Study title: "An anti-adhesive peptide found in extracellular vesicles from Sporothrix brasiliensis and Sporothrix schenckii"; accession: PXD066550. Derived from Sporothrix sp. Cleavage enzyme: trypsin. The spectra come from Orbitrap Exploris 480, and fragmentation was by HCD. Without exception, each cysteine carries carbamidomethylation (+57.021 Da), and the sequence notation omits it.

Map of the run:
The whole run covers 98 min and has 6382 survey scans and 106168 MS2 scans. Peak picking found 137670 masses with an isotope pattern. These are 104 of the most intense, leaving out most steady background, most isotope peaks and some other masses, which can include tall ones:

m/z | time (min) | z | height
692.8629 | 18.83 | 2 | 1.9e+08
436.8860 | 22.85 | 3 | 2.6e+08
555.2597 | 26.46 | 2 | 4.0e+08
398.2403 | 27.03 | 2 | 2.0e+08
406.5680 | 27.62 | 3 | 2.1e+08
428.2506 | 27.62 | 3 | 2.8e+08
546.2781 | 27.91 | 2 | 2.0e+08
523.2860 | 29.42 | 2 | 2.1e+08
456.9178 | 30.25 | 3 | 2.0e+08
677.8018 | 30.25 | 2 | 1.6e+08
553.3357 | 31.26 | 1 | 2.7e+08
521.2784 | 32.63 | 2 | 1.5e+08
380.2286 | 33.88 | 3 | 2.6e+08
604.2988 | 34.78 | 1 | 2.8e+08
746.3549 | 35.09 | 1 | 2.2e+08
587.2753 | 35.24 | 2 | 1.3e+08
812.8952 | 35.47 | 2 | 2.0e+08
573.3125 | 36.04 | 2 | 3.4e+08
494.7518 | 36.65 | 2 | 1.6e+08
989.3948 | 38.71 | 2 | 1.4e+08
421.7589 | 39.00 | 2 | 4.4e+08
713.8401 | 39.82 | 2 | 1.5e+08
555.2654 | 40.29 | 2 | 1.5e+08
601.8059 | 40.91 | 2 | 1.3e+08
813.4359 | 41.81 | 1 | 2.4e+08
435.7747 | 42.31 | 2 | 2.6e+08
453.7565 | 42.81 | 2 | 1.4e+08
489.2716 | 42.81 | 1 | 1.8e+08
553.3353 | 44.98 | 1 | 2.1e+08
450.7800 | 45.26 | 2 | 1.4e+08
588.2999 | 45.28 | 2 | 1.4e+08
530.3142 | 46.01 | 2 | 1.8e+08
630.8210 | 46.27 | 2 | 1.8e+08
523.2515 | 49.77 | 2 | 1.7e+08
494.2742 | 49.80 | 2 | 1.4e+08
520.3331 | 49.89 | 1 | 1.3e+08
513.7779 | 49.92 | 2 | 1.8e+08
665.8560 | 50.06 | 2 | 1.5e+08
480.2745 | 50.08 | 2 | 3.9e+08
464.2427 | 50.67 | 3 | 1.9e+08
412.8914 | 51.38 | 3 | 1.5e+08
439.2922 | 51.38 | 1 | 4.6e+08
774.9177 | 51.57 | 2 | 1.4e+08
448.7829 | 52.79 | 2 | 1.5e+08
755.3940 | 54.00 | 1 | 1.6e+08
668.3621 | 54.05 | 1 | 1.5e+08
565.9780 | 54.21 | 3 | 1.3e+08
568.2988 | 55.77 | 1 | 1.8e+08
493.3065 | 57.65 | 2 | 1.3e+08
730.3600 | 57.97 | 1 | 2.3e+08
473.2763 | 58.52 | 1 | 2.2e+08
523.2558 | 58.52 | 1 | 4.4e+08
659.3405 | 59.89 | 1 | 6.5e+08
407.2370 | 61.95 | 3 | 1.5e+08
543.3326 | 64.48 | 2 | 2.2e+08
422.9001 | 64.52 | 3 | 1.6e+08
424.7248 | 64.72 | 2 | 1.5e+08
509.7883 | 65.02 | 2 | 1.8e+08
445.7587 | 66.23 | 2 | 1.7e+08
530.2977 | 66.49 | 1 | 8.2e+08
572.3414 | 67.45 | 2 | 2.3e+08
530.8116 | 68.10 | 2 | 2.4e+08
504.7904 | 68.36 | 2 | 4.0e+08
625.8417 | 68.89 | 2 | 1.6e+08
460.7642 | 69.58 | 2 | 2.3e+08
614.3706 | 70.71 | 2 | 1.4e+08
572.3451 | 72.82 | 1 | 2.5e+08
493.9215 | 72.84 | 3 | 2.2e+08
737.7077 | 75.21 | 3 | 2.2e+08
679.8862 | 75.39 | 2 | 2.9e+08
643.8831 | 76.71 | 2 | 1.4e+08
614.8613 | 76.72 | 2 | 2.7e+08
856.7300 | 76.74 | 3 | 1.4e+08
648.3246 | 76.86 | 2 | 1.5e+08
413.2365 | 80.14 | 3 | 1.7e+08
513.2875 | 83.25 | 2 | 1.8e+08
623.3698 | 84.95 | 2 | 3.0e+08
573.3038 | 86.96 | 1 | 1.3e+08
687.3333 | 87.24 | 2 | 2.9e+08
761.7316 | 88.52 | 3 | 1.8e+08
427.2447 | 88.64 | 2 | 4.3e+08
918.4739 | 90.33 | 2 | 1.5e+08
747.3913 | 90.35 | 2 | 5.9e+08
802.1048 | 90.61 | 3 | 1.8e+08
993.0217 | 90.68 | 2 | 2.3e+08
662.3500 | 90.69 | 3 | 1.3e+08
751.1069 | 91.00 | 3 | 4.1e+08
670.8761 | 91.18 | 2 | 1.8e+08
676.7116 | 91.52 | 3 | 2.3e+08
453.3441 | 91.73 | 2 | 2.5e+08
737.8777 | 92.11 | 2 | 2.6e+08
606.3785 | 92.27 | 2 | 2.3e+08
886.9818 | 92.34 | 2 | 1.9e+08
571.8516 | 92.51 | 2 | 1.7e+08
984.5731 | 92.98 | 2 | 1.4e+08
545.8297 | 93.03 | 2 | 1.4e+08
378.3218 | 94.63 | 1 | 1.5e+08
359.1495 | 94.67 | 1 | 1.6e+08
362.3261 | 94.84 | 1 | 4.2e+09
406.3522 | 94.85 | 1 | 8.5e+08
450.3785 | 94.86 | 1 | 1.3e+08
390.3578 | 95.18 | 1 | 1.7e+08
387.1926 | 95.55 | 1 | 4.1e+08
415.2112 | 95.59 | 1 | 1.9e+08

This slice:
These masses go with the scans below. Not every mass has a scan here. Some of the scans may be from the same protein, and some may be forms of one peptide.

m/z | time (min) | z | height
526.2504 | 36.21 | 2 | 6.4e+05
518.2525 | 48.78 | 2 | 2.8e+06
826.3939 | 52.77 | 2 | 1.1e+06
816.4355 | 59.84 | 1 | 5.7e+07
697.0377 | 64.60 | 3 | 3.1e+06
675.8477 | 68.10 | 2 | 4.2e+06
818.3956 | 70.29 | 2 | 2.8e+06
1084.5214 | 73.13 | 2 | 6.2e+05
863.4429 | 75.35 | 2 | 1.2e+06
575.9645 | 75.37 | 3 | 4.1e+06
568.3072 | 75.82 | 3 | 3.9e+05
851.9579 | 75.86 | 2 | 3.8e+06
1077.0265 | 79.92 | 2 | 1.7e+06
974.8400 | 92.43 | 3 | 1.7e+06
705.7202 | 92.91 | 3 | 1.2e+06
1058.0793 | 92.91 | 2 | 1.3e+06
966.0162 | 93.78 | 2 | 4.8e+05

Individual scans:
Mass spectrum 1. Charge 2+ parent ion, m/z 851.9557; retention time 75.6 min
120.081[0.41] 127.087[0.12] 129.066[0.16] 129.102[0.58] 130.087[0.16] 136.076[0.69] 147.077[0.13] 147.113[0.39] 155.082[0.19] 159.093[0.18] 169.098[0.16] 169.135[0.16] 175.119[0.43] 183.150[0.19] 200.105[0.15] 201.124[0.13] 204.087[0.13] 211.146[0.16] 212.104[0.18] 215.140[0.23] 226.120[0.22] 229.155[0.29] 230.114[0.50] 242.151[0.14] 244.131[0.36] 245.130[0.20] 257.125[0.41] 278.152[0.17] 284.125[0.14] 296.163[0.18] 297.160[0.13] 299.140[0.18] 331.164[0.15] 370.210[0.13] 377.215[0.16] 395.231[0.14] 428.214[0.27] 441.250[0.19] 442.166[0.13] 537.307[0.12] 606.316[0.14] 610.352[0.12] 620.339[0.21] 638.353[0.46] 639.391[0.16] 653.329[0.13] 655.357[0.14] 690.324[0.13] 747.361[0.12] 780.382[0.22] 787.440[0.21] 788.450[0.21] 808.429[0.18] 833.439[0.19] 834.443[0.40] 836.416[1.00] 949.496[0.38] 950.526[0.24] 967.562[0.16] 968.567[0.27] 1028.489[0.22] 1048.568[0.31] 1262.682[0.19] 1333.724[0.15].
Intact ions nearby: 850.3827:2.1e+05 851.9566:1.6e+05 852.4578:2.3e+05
Top hit: GAQLADVVLPGAAYTEK
Certainty: 99%
Could also be: none
From: Ndufs1 NADH-ubiquinone oxidoreductase subunit (NdufS1, A0ABP0BDI1, Sporothrix eucalyptigena)
Peak identities:
- 129.066: b2
- 129.102: y1-18
- 130.087: y1-17
- 136.076: imm. Y
- 147.113: y1
- 200.105: int. GAA
- 226.120: int. PGA
- 257.125: b3
- 297.160: int. PGAA
- 370.210: b4
- 428.214: int. QLAD
- 441.250: b5
- 836.416: y8
- 949.496: y9
- 1048.568: y10
- 1262.682: y12
- 1333.724: y13

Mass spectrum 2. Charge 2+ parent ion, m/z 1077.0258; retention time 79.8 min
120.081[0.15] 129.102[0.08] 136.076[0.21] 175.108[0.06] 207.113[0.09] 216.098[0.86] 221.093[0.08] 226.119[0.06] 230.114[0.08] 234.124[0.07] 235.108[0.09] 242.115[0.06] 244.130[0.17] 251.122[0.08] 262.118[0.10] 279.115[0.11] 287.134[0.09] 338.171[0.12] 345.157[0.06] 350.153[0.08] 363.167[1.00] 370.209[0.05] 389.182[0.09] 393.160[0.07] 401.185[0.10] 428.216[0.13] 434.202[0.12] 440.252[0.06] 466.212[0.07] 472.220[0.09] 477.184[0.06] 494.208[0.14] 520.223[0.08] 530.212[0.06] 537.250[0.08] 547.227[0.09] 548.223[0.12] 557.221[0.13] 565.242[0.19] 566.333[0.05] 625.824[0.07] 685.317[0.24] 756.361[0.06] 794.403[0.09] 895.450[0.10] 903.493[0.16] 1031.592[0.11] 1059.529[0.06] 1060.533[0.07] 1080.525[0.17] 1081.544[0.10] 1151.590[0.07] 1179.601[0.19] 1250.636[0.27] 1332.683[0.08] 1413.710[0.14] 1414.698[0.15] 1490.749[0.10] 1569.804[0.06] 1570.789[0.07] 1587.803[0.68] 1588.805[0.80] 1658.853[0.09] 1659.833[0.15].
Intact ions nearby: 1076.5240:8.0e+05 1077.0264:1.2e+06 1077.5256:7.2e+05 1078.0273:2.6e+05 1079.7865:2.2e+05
Top hit: TNFMAPGTGEDKPLGQVAYGV isolated at M+1
Certainty: 99%
Could also be: none
From: Ndufs1 NADH-ubiquinone oxidoreductase subunit (NdufS1, A0ABP0BDI1, Sporothrix eucalyptigena)
Peak identities:
- 120.081: imm. F
- 136.076: imm. Y
- 175.108: y2
- 207.113: int. AY-28
- 216.098: b2
- 221.093: int. YG
- 226.119: int. APG
- 234.124: int. NF-28
- 235.108: int. AY
- 244.130: int. DK
- 251.122: int. FM-28
- 262.118: int. NF
- 279.115: int. FM
- 338.171: y3
- 345.157: b3-18
- 350.153: int. FMA
- 363.167: b3
- 393.160: int. NFM
- 466.212: a4
- 477.184: b4-17
- 494.208: b4
- 537.250: a5
- 548.223: b5-17
- 557.221: int. PGTGED
- 565.242: b5
- 566.333: int. PLGQVA
- 794.403: y16^2
- 895.450: y18^2
- 903.493: y9
- 1031.592: y10
- 1332.683: y13
- 1490.749: y15
- 1569.804: y16-18
- 1570.789: y16-17
- 1587.803: y16
- 1588.805: y16 isotope
- 1658.853: y17

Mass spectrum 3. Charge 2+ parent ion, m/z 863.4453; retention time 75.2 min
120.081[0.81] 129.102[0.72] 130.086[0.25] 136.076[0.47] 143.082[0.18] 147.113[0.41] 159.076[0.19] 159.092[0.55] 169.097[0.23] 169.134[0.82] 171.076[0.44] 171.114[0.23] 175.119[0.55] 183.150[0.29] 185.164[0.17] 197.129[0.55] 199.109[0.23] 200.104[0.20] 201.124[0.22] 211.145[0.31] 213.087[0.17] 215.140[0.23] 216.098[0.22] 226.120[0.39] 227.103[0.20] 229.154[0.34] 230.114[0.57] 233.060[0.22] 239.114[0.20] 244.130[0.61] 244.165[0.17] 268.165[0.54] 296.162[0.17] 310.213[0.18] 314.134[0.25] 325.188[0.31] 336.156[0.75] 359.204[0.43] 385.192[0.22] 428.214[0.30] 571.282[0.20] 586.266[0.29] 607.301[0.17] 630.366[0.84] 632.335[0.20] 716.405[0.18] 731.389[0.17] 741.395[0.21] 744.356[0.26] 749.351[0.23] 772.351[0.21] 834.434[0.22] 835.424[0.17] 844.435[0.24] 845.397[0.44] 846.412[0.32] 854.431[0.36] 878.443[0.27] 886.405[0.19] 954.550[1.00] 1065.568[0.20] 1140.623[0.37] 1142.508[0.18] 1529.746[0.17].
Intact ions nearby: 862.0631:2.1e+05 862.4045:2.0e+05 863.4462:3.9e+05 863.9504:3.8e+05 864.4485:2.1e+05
Top hit: PVASCAWPVQPGMVVK
Certainty: 90%
Could also be: none
From: Ndufs1 NADH-ubiquinone oxidoreductase subunit (NdufS1, A0ABP0BDI1, Sporothrix eucalyptigena)
Peak identities:
- 129.102: y1-18
- 130.086: y1-17
- 147.113: y1
- 159.092: imm. W
- 169.134: a2
- 197.129: b2
- 229.154: y2-17
- 268.165: b3
- 325.188: int. PVQ
- 385.192: int. PGMV
- 586.266: b6
- 630.366: y6
- 741.395: y7-17
- 772.351: b7
- 854.431: precursor-18^2
- 954.550: y9
- 1140.623: y10
- 1529.746: y14

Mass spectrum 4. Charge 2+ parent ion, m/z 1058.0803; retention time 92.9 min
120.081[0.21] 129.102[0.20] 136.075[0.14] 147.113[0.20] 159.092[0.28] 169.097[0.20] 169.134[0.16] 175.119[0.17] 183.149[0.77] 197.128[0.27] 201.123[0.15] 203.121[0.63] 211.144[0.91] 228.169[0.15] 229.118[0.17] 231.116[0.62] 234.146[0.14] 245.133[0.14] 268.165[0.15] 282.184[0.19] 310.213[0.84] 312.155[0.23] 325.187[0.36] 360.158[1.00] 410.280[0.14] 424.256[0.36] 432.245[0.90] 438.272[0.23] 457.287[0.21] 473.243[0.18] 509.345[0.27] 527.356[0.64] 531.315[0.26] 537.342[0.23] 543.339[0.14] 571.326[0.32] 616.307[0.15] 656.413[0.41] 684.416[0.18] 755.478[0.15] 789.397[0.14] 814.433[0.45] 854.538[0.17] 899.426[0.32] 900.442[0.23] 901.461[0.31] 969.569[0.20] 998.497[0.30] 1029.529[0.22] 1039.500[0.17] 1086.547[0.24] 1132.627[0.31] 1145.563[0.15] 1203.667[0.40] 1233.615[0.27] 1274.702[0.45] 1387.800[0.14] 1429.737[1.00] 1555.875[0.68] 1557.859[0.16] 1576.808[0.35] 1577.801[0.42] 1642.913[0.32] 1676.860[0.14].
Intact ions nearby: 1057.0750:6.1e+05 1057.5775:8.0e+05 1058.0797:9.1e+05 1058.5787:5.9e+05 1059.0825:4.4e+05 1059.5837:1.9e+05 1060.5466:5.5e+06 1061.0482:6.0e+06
Top hit: MVEISPALAAYDVVEPVALK
Certainty: 99%
Could also be: none
From: Ndufs1 NADH-ubiquinone oxidoreductase subunit (NdufS1, A0ABP0BDI1, Sporothrix eucalyptigena)
Peak identities:
- 129.102: y1-18
- 136.075: imm. Y
- 147.113: y1
- 203.121: a2
- 231.116: b2
- 268.165: int. PVA
- 282.184: int. PAL
- 360.158: b3
- 424.256: int. PALAA
- 473.243: b4
- 527.356: y5
- 854.538: y8
- 969.569: y9
- 1132.627: y10
- 1203.667: y11
- 1274.702: y12
- 1387.800: y13
- 1555.875: y15
- 1642.913: y16

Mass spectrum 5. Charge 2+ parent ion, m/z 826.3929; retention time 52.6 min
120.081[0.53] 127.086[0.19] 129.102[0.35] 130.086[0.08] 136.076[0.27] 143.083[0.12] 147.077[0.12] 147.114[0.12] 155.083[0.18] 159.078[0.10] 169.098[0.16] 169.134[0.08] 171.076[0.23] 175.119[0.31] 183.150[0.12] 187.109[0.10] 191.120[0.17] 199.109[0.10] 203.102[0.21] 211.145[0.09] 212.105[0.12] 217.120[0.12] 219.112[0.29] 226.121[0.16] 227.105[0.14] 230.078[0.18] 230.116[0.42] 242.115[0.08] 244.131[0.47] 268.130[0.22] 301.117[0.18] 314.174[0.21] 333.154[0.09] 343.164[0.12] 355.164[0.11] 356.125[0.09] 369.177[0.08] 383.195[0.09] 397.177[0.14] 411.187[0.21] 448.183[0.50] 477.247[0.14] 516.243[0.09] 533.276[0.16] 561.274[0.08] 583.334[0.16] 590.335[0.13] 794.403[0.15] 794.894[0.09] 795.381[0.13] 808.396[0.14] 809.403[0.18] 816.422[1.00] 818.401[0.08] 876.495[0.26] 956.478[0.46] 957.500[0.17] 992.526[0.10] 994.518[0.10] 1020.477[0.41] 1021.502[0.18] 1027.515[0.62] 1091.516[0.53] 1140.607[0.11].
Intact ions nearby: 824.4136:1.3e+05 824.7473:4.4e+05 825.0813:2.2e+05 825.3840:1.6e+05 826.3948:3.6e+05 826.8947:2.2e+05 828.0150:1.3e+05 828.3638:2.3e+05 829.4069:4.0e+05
Top hit: FANDIAGM(+15.99)PELGSTGR
Certainty: 99%
Could also be: none
From: Ndufs1 NADH-ubiquinone oxidoreductase subunit (NdufS1, A0ABP0BDI1, Sporothrix eucalyptigena)
Peak identities:
- 120.081: imm. F
- 175.119: y1
- 191.120: a2
- 219.112: b2
- 301.117: int. AND
- 333.154: b3
- 343.164: int. NDI
- 448.183: b4
- 477.247: y5
- 533.276: a5
- 561.274: b5
- 590.335: y6
- 816.422: y8
- 956.478: y10-64
- 1020.477: y10
- 1027.515: y11-64
- 1091.516: y11
- 1140.607: y12-64

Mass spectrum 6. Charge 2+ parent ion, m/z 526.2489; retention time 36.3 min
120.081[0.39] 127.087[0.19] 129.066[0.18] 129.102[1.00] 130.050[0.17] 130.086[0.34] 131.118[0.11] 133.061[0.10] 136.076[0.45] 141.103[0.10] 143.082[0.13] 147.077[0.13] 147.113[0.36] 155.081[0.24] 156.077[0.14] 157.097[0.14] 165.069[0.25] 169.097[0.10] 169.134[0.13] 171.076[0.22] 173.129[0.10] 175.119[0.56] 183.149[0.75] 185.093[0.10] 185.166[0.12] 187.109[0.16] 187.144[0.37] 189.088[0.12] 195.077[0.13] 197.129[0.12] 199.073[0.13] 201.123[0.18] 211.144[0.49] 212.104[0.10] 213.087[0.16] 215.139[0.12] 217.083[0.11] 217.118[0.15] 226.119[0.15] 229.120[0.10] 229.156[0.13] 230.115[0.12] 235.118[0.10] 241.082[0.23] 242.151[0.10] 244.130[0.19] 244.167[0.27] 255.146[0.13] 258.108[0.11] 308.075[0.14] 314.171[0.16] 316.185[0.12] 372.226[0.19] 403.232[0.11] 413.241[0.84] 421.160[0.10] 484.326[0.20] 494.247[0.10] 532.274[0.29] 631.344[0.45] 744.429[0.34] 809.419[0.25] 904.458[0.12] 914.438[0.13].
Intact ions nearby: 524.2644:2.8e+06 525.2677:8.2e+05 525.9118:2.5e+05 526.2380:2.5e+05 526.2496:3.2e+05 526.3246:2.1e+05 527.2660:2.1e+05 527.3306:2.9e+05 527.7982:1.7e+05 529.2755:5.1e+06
Top hit: M(+15.99)CLVEVER
Certainty: 99%
Could also be: none
From: Ndufs1 NADH-ubiquinone oxidoreductase subunit (NdufS1, A0ABP0BDI1, Sporothrix eucalyptigena)
Peak identities:
- 175.119: y1
- 308.075: b2
- 403.232: y3
- 421.160: b3
- 532.274: y4
- 631.344: y5
- 744.429: y6
- 904.458: y7

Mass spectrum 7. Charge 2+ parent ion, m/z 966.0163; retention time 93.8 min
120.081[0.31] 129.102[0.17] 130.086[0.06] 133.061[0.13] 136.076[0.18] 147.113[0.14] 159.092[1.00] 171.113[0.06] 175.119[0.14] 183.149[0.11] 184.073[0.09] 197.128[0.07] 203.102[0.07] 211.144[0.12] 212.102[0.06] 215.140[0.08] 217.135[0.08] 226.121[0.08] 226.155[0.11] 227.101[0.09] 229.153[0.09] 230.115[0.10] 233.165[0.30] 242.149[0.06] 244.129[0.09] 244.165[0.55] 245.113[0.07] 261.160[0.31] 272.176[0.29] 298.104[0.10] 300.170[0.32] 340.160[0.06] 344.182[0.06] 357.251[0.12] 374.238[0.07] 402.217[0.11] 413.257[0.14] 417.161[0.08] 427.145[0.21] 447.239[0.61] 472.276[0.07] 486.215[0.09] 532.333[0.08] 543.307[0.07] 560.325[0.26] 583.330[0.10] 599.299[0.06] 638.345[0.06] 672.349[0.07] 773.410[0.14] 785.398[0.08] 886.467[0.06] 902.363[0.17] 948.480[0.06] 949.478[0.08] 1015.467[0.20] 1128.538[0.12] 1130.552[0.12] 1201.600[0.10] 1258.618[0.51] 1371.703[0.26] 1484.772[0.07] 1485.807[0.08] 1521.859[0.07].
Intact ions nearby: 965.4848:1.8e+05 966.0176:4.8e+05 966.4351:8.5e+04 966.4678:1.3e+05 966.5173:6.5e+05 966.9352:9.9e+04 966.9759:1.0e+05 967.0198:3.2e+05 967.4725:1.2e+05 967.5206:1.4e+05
Top hit: FIWLLGADEISE(+14.02)ADIPK
Certainty: 60%
Could also be: FIWLLGAD(+14.02)EISEADIPK (prob. 15%); FIWLLGADE(+14.02)ISEADIPK (prob. 5%)
From: Ndufs1 NADH-ubiquinone oxidoreductase subunit (NdufS1, A0ABP0BDI1, Sporothrix eucalyptigena), if the peptide is right
Peak identities, taking the likeliest candidate:
- 120.081: imm. F
- 129.102: y1-18
- 130.086: y1-17
- 147.113: y1
- 159.092: imm. W
- 171.113: int. LG
- 183.149: int. IP-28
- 211.144: int. IP
- 226.155: y2-18
- 233.165: a2
- 242.149: int. LGA
- 244.165: y2
- 261.160: b2
- 272.176: int. IW-28
- 300.170: int. IW
- 344.182: int. ISE(+14.02)
- 357.251: y3
- 413.257: int. IWL
- 417.161: int. SE(+14.02)AD
- 447.239: b3
- 472.276: y4
- 543.307: y5
- 560.325: b4
- 773.410: y7
- 1130.552: y10
- 1201.600: y11
- 1258.618: y12
- 1371.703: y13
- 1484.772: y14

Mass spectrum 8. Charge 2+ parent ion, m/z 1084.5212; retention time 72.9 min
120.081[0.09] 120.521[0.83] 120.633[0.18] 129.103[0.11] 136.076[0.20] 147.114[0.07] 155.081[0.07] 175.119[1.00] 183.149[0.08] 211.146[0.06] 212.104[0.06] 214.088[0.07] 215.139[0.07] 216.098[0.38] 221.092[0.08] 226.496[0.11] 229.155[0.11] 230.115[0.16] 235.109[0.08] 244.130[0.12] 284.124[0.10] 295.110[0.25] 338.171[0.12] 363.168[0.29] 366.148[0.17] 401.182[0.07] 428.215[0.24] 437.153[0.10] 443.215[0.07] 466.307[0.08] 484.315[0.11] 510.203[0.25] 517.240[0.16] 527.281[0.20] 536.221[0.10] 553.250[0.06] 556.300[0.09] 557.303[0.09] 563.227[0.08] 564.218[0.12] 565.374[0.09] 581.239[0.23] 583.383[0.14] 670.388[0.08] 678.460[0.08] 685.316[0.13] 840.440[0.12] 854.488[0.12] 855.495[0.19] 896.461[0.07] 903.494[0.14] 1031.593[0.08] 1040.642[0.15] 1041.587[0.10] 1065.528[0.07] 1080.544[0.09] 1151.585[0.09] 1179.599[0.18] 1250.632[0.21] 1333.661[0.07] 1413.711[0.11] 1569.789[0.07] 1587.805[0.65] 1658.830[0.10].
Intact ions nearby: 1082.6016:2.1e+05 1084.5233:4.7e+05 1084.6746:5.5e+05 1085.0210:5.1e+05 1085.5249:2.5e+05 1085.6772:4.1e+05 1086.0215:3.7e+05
Top hit: TNFM(+15.99)APGTGEDKPLGQVAYGV
Certainty: 90%
Could also be: none
From: Ndufs1 NADH-ubiquinone oxidoreductase subunit (NdufS1, A0ABP0BDI1, Sporothrix eucalyptigena)
Peak identities:
- 120.081: imm. F
- 136.076: imm. Y
- 216.098: b2
- 338.171: y3
- 363.168: b3
- 366.148: int. FM(+15.99)A
- 510.203: b4
- 517.240: b5-64
- 563.227: b5-18
- 564.218: b5-17
- 581.239: b5
- 903.494: y9
- 1031.593: y10
- 1569.789: y16-18
- 1587.805: y16
- 1658.830: y17

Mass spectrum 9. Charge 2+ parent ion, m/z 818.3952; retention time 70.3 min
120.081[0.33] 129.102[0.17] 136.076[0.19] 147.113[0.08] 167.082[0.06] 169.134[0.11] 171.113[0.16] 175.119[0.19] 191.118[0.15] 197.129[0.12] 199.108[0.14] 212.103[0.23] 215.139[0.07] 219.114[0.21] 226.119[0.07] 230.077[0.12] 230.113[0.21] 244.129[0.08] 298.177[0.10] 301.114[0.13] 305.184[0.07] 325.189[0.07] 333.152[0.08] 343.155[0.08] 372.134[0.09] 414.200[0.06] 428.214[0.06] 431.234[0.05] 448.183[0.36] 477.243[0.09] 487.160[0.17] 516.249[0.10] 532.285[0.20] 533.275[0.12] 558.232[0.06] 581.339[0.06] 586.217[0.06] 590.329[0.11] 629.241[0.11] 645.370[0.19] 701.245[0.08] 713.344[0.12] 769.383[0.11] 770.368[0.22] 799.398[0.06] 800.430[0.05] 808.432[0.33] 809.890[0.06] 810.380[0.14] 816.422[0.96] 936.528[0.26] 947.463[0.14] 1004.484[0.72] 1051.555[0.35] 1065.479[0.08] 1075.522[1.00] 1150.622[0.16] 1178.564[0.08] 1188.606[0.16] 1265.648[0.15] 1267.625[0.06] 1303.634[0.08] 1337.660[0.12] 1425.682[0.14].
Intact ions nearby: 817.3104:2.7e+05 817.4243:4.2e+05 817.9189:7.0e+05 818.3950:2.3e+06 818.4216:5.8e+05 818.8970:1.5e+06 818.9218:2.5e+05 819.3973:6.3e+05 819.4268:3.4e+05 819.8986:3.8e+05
Relative to scan 5, this peptide measures about 16.00 Da lighter. Shared peaks include that scan's b2, b4, y1, y5, y6 and y8. Moved by the same mass: that scan's y10 to 1004.484, y11 to 1075.522.
Top hit: FANDIAGMPELGSTGR
Certainty: 99%
Could also be: none
From: Ndufs1 NADH-ubiquinone oxidoreductase subunit (NdufS1, A0ABP0BDI1, Sporothrix eucalyptigena)
Peak identities:
- 120.081: imm. F
- 171.113: int. LG
- 175.119: y1
- 191.118: a2
- 219.114: b2
- 230.077: int. ND
- 301.114: int. AND
- 414.200: int. ANDI
- 448.183: b4
- 477.243: y5
- 590.329: y6
- 799.398: y8-17
- 816.422: y8
- 947.463: y9
- 1004.484: y10
- 1075.522: y11
- 1188.606: y12
- 1303.634: y13

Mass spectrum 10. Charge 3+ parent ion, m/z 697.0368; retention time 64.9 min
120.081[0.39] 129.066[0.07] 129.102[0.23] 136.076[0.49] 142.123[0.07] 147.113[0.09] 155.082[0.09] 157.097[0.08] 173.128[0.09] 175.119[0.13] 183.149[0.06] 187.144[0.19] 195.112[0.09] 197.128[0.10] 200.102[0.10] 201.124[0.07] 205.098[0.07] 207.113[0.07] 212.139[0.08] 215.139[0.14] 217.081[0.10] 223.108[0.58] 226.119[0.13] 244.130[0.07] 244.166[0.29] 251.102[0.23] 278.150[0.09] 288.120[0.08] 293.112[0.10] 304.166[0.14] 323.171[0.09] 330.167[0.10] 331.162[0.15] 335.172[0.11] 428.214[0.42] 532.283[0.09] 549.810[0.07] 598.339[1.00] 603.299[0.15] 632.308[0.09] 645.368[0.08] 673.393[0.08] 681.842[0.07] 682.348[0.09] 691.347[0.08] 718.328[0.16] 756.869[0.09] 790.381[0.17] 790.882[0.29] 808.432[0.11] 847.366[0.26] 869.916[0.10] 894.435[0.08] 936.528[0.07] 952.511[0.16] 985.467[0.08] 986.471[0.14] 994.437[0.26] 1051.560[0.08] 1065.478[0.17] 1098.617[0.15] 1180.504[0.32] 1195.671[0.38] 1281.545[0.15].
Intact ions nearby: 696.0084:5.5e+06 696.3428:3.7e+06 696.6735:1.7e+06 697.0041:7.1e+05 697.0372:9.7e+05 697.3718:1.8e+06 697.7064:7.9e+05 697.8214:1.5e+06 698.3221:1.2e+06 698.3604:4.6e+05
Top hit: no confident match

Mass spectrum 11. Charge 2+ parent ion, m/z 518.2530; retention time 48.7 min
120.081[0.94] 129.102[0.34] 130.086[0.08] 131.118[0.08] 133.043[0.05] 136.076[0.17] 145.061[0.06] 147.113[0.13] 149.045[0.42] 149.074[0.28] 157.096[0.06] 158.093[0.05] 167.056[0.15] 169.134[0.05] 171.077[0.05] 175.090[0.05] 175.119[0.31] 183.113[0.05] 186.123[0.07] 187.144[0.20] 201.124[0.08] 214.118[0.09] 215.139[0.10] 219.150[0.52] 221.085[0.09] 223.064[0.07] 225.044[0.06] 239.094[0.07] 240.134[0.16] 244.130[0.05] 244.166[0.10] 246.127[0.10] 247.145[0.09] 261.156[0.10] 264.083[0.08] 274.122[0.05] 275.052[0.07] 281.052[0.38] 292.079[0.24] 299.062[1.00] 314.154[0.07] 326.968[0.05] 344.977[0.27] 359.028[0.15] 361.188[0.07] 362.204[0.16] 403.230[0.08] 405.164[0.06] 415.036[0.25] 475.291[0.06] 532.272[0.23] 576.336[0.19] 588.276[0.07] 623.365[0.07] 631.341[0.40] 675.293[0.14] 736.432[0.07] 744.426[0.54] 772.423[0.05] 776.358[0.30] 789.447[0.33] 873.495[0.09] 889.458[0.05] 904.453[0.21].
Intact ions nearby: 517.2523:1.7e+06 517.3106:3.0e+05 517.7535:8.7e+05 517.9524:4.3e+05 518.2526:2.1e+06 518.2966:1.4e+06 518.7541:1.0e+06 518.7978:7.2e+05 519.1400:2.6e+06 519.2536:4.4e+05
Compared with scan 6, this peptide measures about 15.99 Da lighter. Shared peaks include scan 6's y1, y3, y4, y5, y6 and y7. Shifted by that mass: scan 6's b2 to 292.079, b3 to 405.164.
Top hit: MCLVEVER
Certainty: 99%
Could also be: none
From: Ndufs1 NADH-ubiquinone oxidoreductase subunit (NdufS1, A0ABP0BDI1, Sporothrix eucalyptigena)
Peak identities:
- 133.043: imm. C(cam)
- 158.093: y1-17
- 175.119: y1
- 264.083: a2
- 292.079: b2
- 403.230: y3
- 405.164: b3
- 532.272: y4
- 631.341: y5
- 744.426: y6
- 904.453: y7

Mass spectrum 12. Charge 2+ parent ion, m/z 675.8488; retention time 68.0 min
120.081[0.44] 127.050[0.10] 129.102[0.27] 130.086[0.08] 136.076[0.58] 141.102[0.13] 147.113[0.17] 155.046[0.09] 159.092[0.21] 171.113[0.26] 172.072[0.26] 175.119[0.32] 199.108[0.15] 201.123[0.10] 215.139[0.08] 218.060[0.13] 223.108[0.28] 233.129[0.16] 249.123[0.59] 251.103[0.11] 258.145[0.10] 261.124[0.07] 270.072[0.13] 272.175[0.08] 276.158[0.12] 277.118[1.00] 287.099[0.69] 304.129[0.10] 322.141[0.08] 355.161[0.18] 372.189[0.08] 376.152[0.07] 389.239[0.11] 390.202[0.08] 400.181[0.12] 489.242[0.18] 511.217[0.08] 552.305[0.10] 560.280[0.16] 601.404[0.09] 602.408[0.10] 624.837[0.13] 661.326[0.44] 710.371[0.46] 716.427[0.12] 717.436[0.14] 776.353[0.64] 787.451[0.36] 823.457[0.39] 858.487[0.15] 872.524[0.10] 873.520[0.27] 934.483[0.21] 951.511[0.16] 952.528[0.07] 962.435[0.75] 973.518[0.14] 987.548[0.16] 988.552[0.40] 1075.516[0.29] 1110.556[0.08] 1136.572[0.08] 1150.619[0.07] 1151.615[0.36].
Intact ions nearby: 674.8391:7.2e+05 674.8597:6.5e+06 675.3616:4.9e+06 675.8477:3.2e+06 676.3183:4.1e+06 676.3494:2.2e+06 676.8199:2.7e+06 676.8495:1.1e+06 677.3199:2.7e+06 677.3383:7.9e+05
Top hit: GNDLQIGTYLEK
Certainty: 99%
Could also be: none
From: Ndufs1 NADH-ubiquinone oxidoreductase subunit (NdufS1, A0ABP0BDI1, Sporothrix eucalyptigena)
Peak identities:
- 129.102: y1-18
- 130.086: y1-17
- 136.076: imm. Y
- 147.113: y1
- 155.046: b2-17
- 172.072: b2
- 258.145: y2-18
- 270.072: b3-17
- 276.158: y2
- 287.099: b3
- 304.129: int. GTY-18
- 322.141: int. GTY
- 372.189: a4
- 389.239: y3
- 400.181: b4
- 511.217: b5-17
- 552.305: y4
- 710.371: y6
- 823.457: y7
- 934.483: y8-17
- 951.511: y8
Probably mixed in: FEIWDTAGQER (2+, m/z 676.32): y1 175.119, b2 277.118, b3 390.202, y4 489.242, y5 560.280, y6 661.326, y7 776.353, y8 962.435, y9 1075.516

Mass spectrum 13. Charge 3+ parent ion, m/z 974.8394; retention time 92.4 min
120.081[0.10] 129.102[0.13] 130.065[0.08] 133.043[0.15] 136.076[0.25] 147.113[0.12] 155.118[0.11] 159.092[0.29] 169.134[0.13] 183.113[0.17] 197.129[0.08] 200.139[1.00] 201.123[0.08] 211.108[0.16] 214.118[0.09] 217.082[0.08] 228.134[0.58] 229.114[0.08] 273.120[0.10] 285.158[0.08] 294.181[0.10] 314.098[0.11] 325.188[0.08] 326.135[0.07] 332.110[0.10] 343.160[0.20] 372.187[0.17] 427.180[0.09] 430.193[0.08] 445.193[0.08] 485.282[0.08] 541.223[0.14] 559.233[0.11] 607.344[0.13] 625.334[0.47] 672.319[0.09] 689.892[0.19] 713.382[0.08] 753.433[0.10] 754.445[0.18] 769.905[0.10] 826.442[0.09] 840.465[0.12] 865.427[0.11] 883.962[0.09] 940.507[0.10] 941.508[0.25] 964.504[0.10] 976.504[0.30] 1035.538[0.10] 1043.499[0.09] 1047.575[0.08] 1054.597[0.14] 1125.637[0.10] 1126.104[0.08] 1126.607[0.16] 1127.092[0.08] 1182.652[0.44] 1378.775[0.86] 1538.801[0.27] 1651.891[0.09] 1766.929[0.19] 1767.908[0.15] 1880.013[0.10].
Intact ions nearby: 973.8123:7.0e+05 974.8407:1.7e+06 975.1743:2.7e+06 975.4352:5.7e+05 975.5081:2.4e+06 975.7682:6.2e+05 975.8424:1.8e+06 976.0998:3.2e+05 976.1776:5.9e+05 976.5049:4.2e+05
Top hit: NLDSELSANVIDLCPVGALTSKPYAFK
Certainty: 99%
Could also be: none
From: Ndufs1 NADH-ubiquinone oxidoreductase subunit (NdufS1, A0ABP0BDI1, Sporothrix eucalyptigena)
Peak identities:
- 120.081: imm. F
- 129.102: y1-18
- 133.043: imm. C(cam)
- 136.076: imm. Y
- 147.113: y1
- 169.134: int. PV-28
- 183.113: y3^2
- 197.129: int. PV
- 200.139: a2
- 201.123: int. LS
- 211.108: b2-17
- 214.118: int. NV
- 217.082: int. SE
- 228.134: b2
- 273.120: int. SAN
- 285.158: int. ANV
- 294.181: y2
- 314.098: int. DSE-18
- 325.188: int. PVGA
- 326.135: b3-17
- 332.110: int. DSE
- 343.160: b3
- 372.187: int. SANV
- 430.193: b4
- 445.193: int. LDSE
- 541.223: b5-18
- 559.233: b5
- 625.334: y5
- 672.319: b6
- 689.892: y13^2
- 753.433: y6
- 769.905: y14^2
- 826.442: y15^2
- 840.465: y7
- 883.962: y16^2
- 940.507: y17^2
- 941.508: y8
- 1043.499: b10
- 1054.597: y9
- 1125.637: y10
- 1126.104: y21^2
- 1126.607: y21^2 isotope
- 1182.652: y11
- 1378.775: y13
- 1538.801: y14
- 1651.891: y15
- 1766.929: y16
- 1880.013: y17

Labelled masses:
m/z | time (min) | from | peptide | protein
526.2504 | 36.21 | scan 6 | M(+15.99)CLVEVER | NdufS1
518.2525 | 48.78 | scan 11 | MCLVEVER | NdufS1
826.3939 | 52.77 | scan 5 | FANDIAGM(+15.99)PELGSTGR | NdufS1
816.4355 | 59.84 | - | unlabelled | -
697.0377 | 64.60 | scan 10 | unlabelled | -
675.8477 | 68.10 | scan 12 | GNDLQIGTYLEK | NdufS1
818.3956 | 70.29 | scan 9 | FANDIAGMPELGSTGR | NdufS1
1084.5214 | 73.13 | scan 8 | TNFM(+15.99)APGTGEDKPLGQVAYGV | NdufS1
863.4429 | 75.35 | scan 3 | PVASCAWPVQPGMVVK | NdufS1
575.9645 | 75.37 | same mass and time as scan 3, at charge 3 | PVASCAWPVQPGMVVK | NdufS1
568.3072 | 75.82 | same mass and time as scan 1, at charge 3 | GAQLADVVLPGAAYTEK | NdufS1
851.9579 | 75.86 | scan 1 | GAQLADVVLPGAAYTEK | NdufS1
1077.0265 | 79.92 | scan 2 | TNFMAPGTGEDKPLGQVAYGV isolated at M+1 | NdufS1
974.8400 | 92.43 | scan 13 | NLDSELSANVIDLCPVGALTSKPYAFK | NdufS1
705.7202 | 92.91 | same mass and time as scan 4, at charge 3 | MVEISPALAAYDVVEPVALK | NdufS1
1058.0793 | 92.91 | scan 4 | MVEISPALAAYDVVEPVALK | NdufS1
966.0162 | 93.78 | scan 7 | FIWLLGADEISE(+14.02)ADIPK (uncertain) | NdufS1, if the peptide is right

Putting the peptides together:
- Scans 1, 2, 3, 4, 5, 6, 8, 9, 11, 12 and 13: 8 peptides of Ndufs1 NADH-ubiquinone oxidoreductase subunit (NdufS1, A0ABP0BDI1, Sporothrix eucalyptigena). These scans cover residues 79-86, 90-105, 189-243, 578-594, 648-667 and 722-742 of its 742 residues. Scan 7 may belong here too.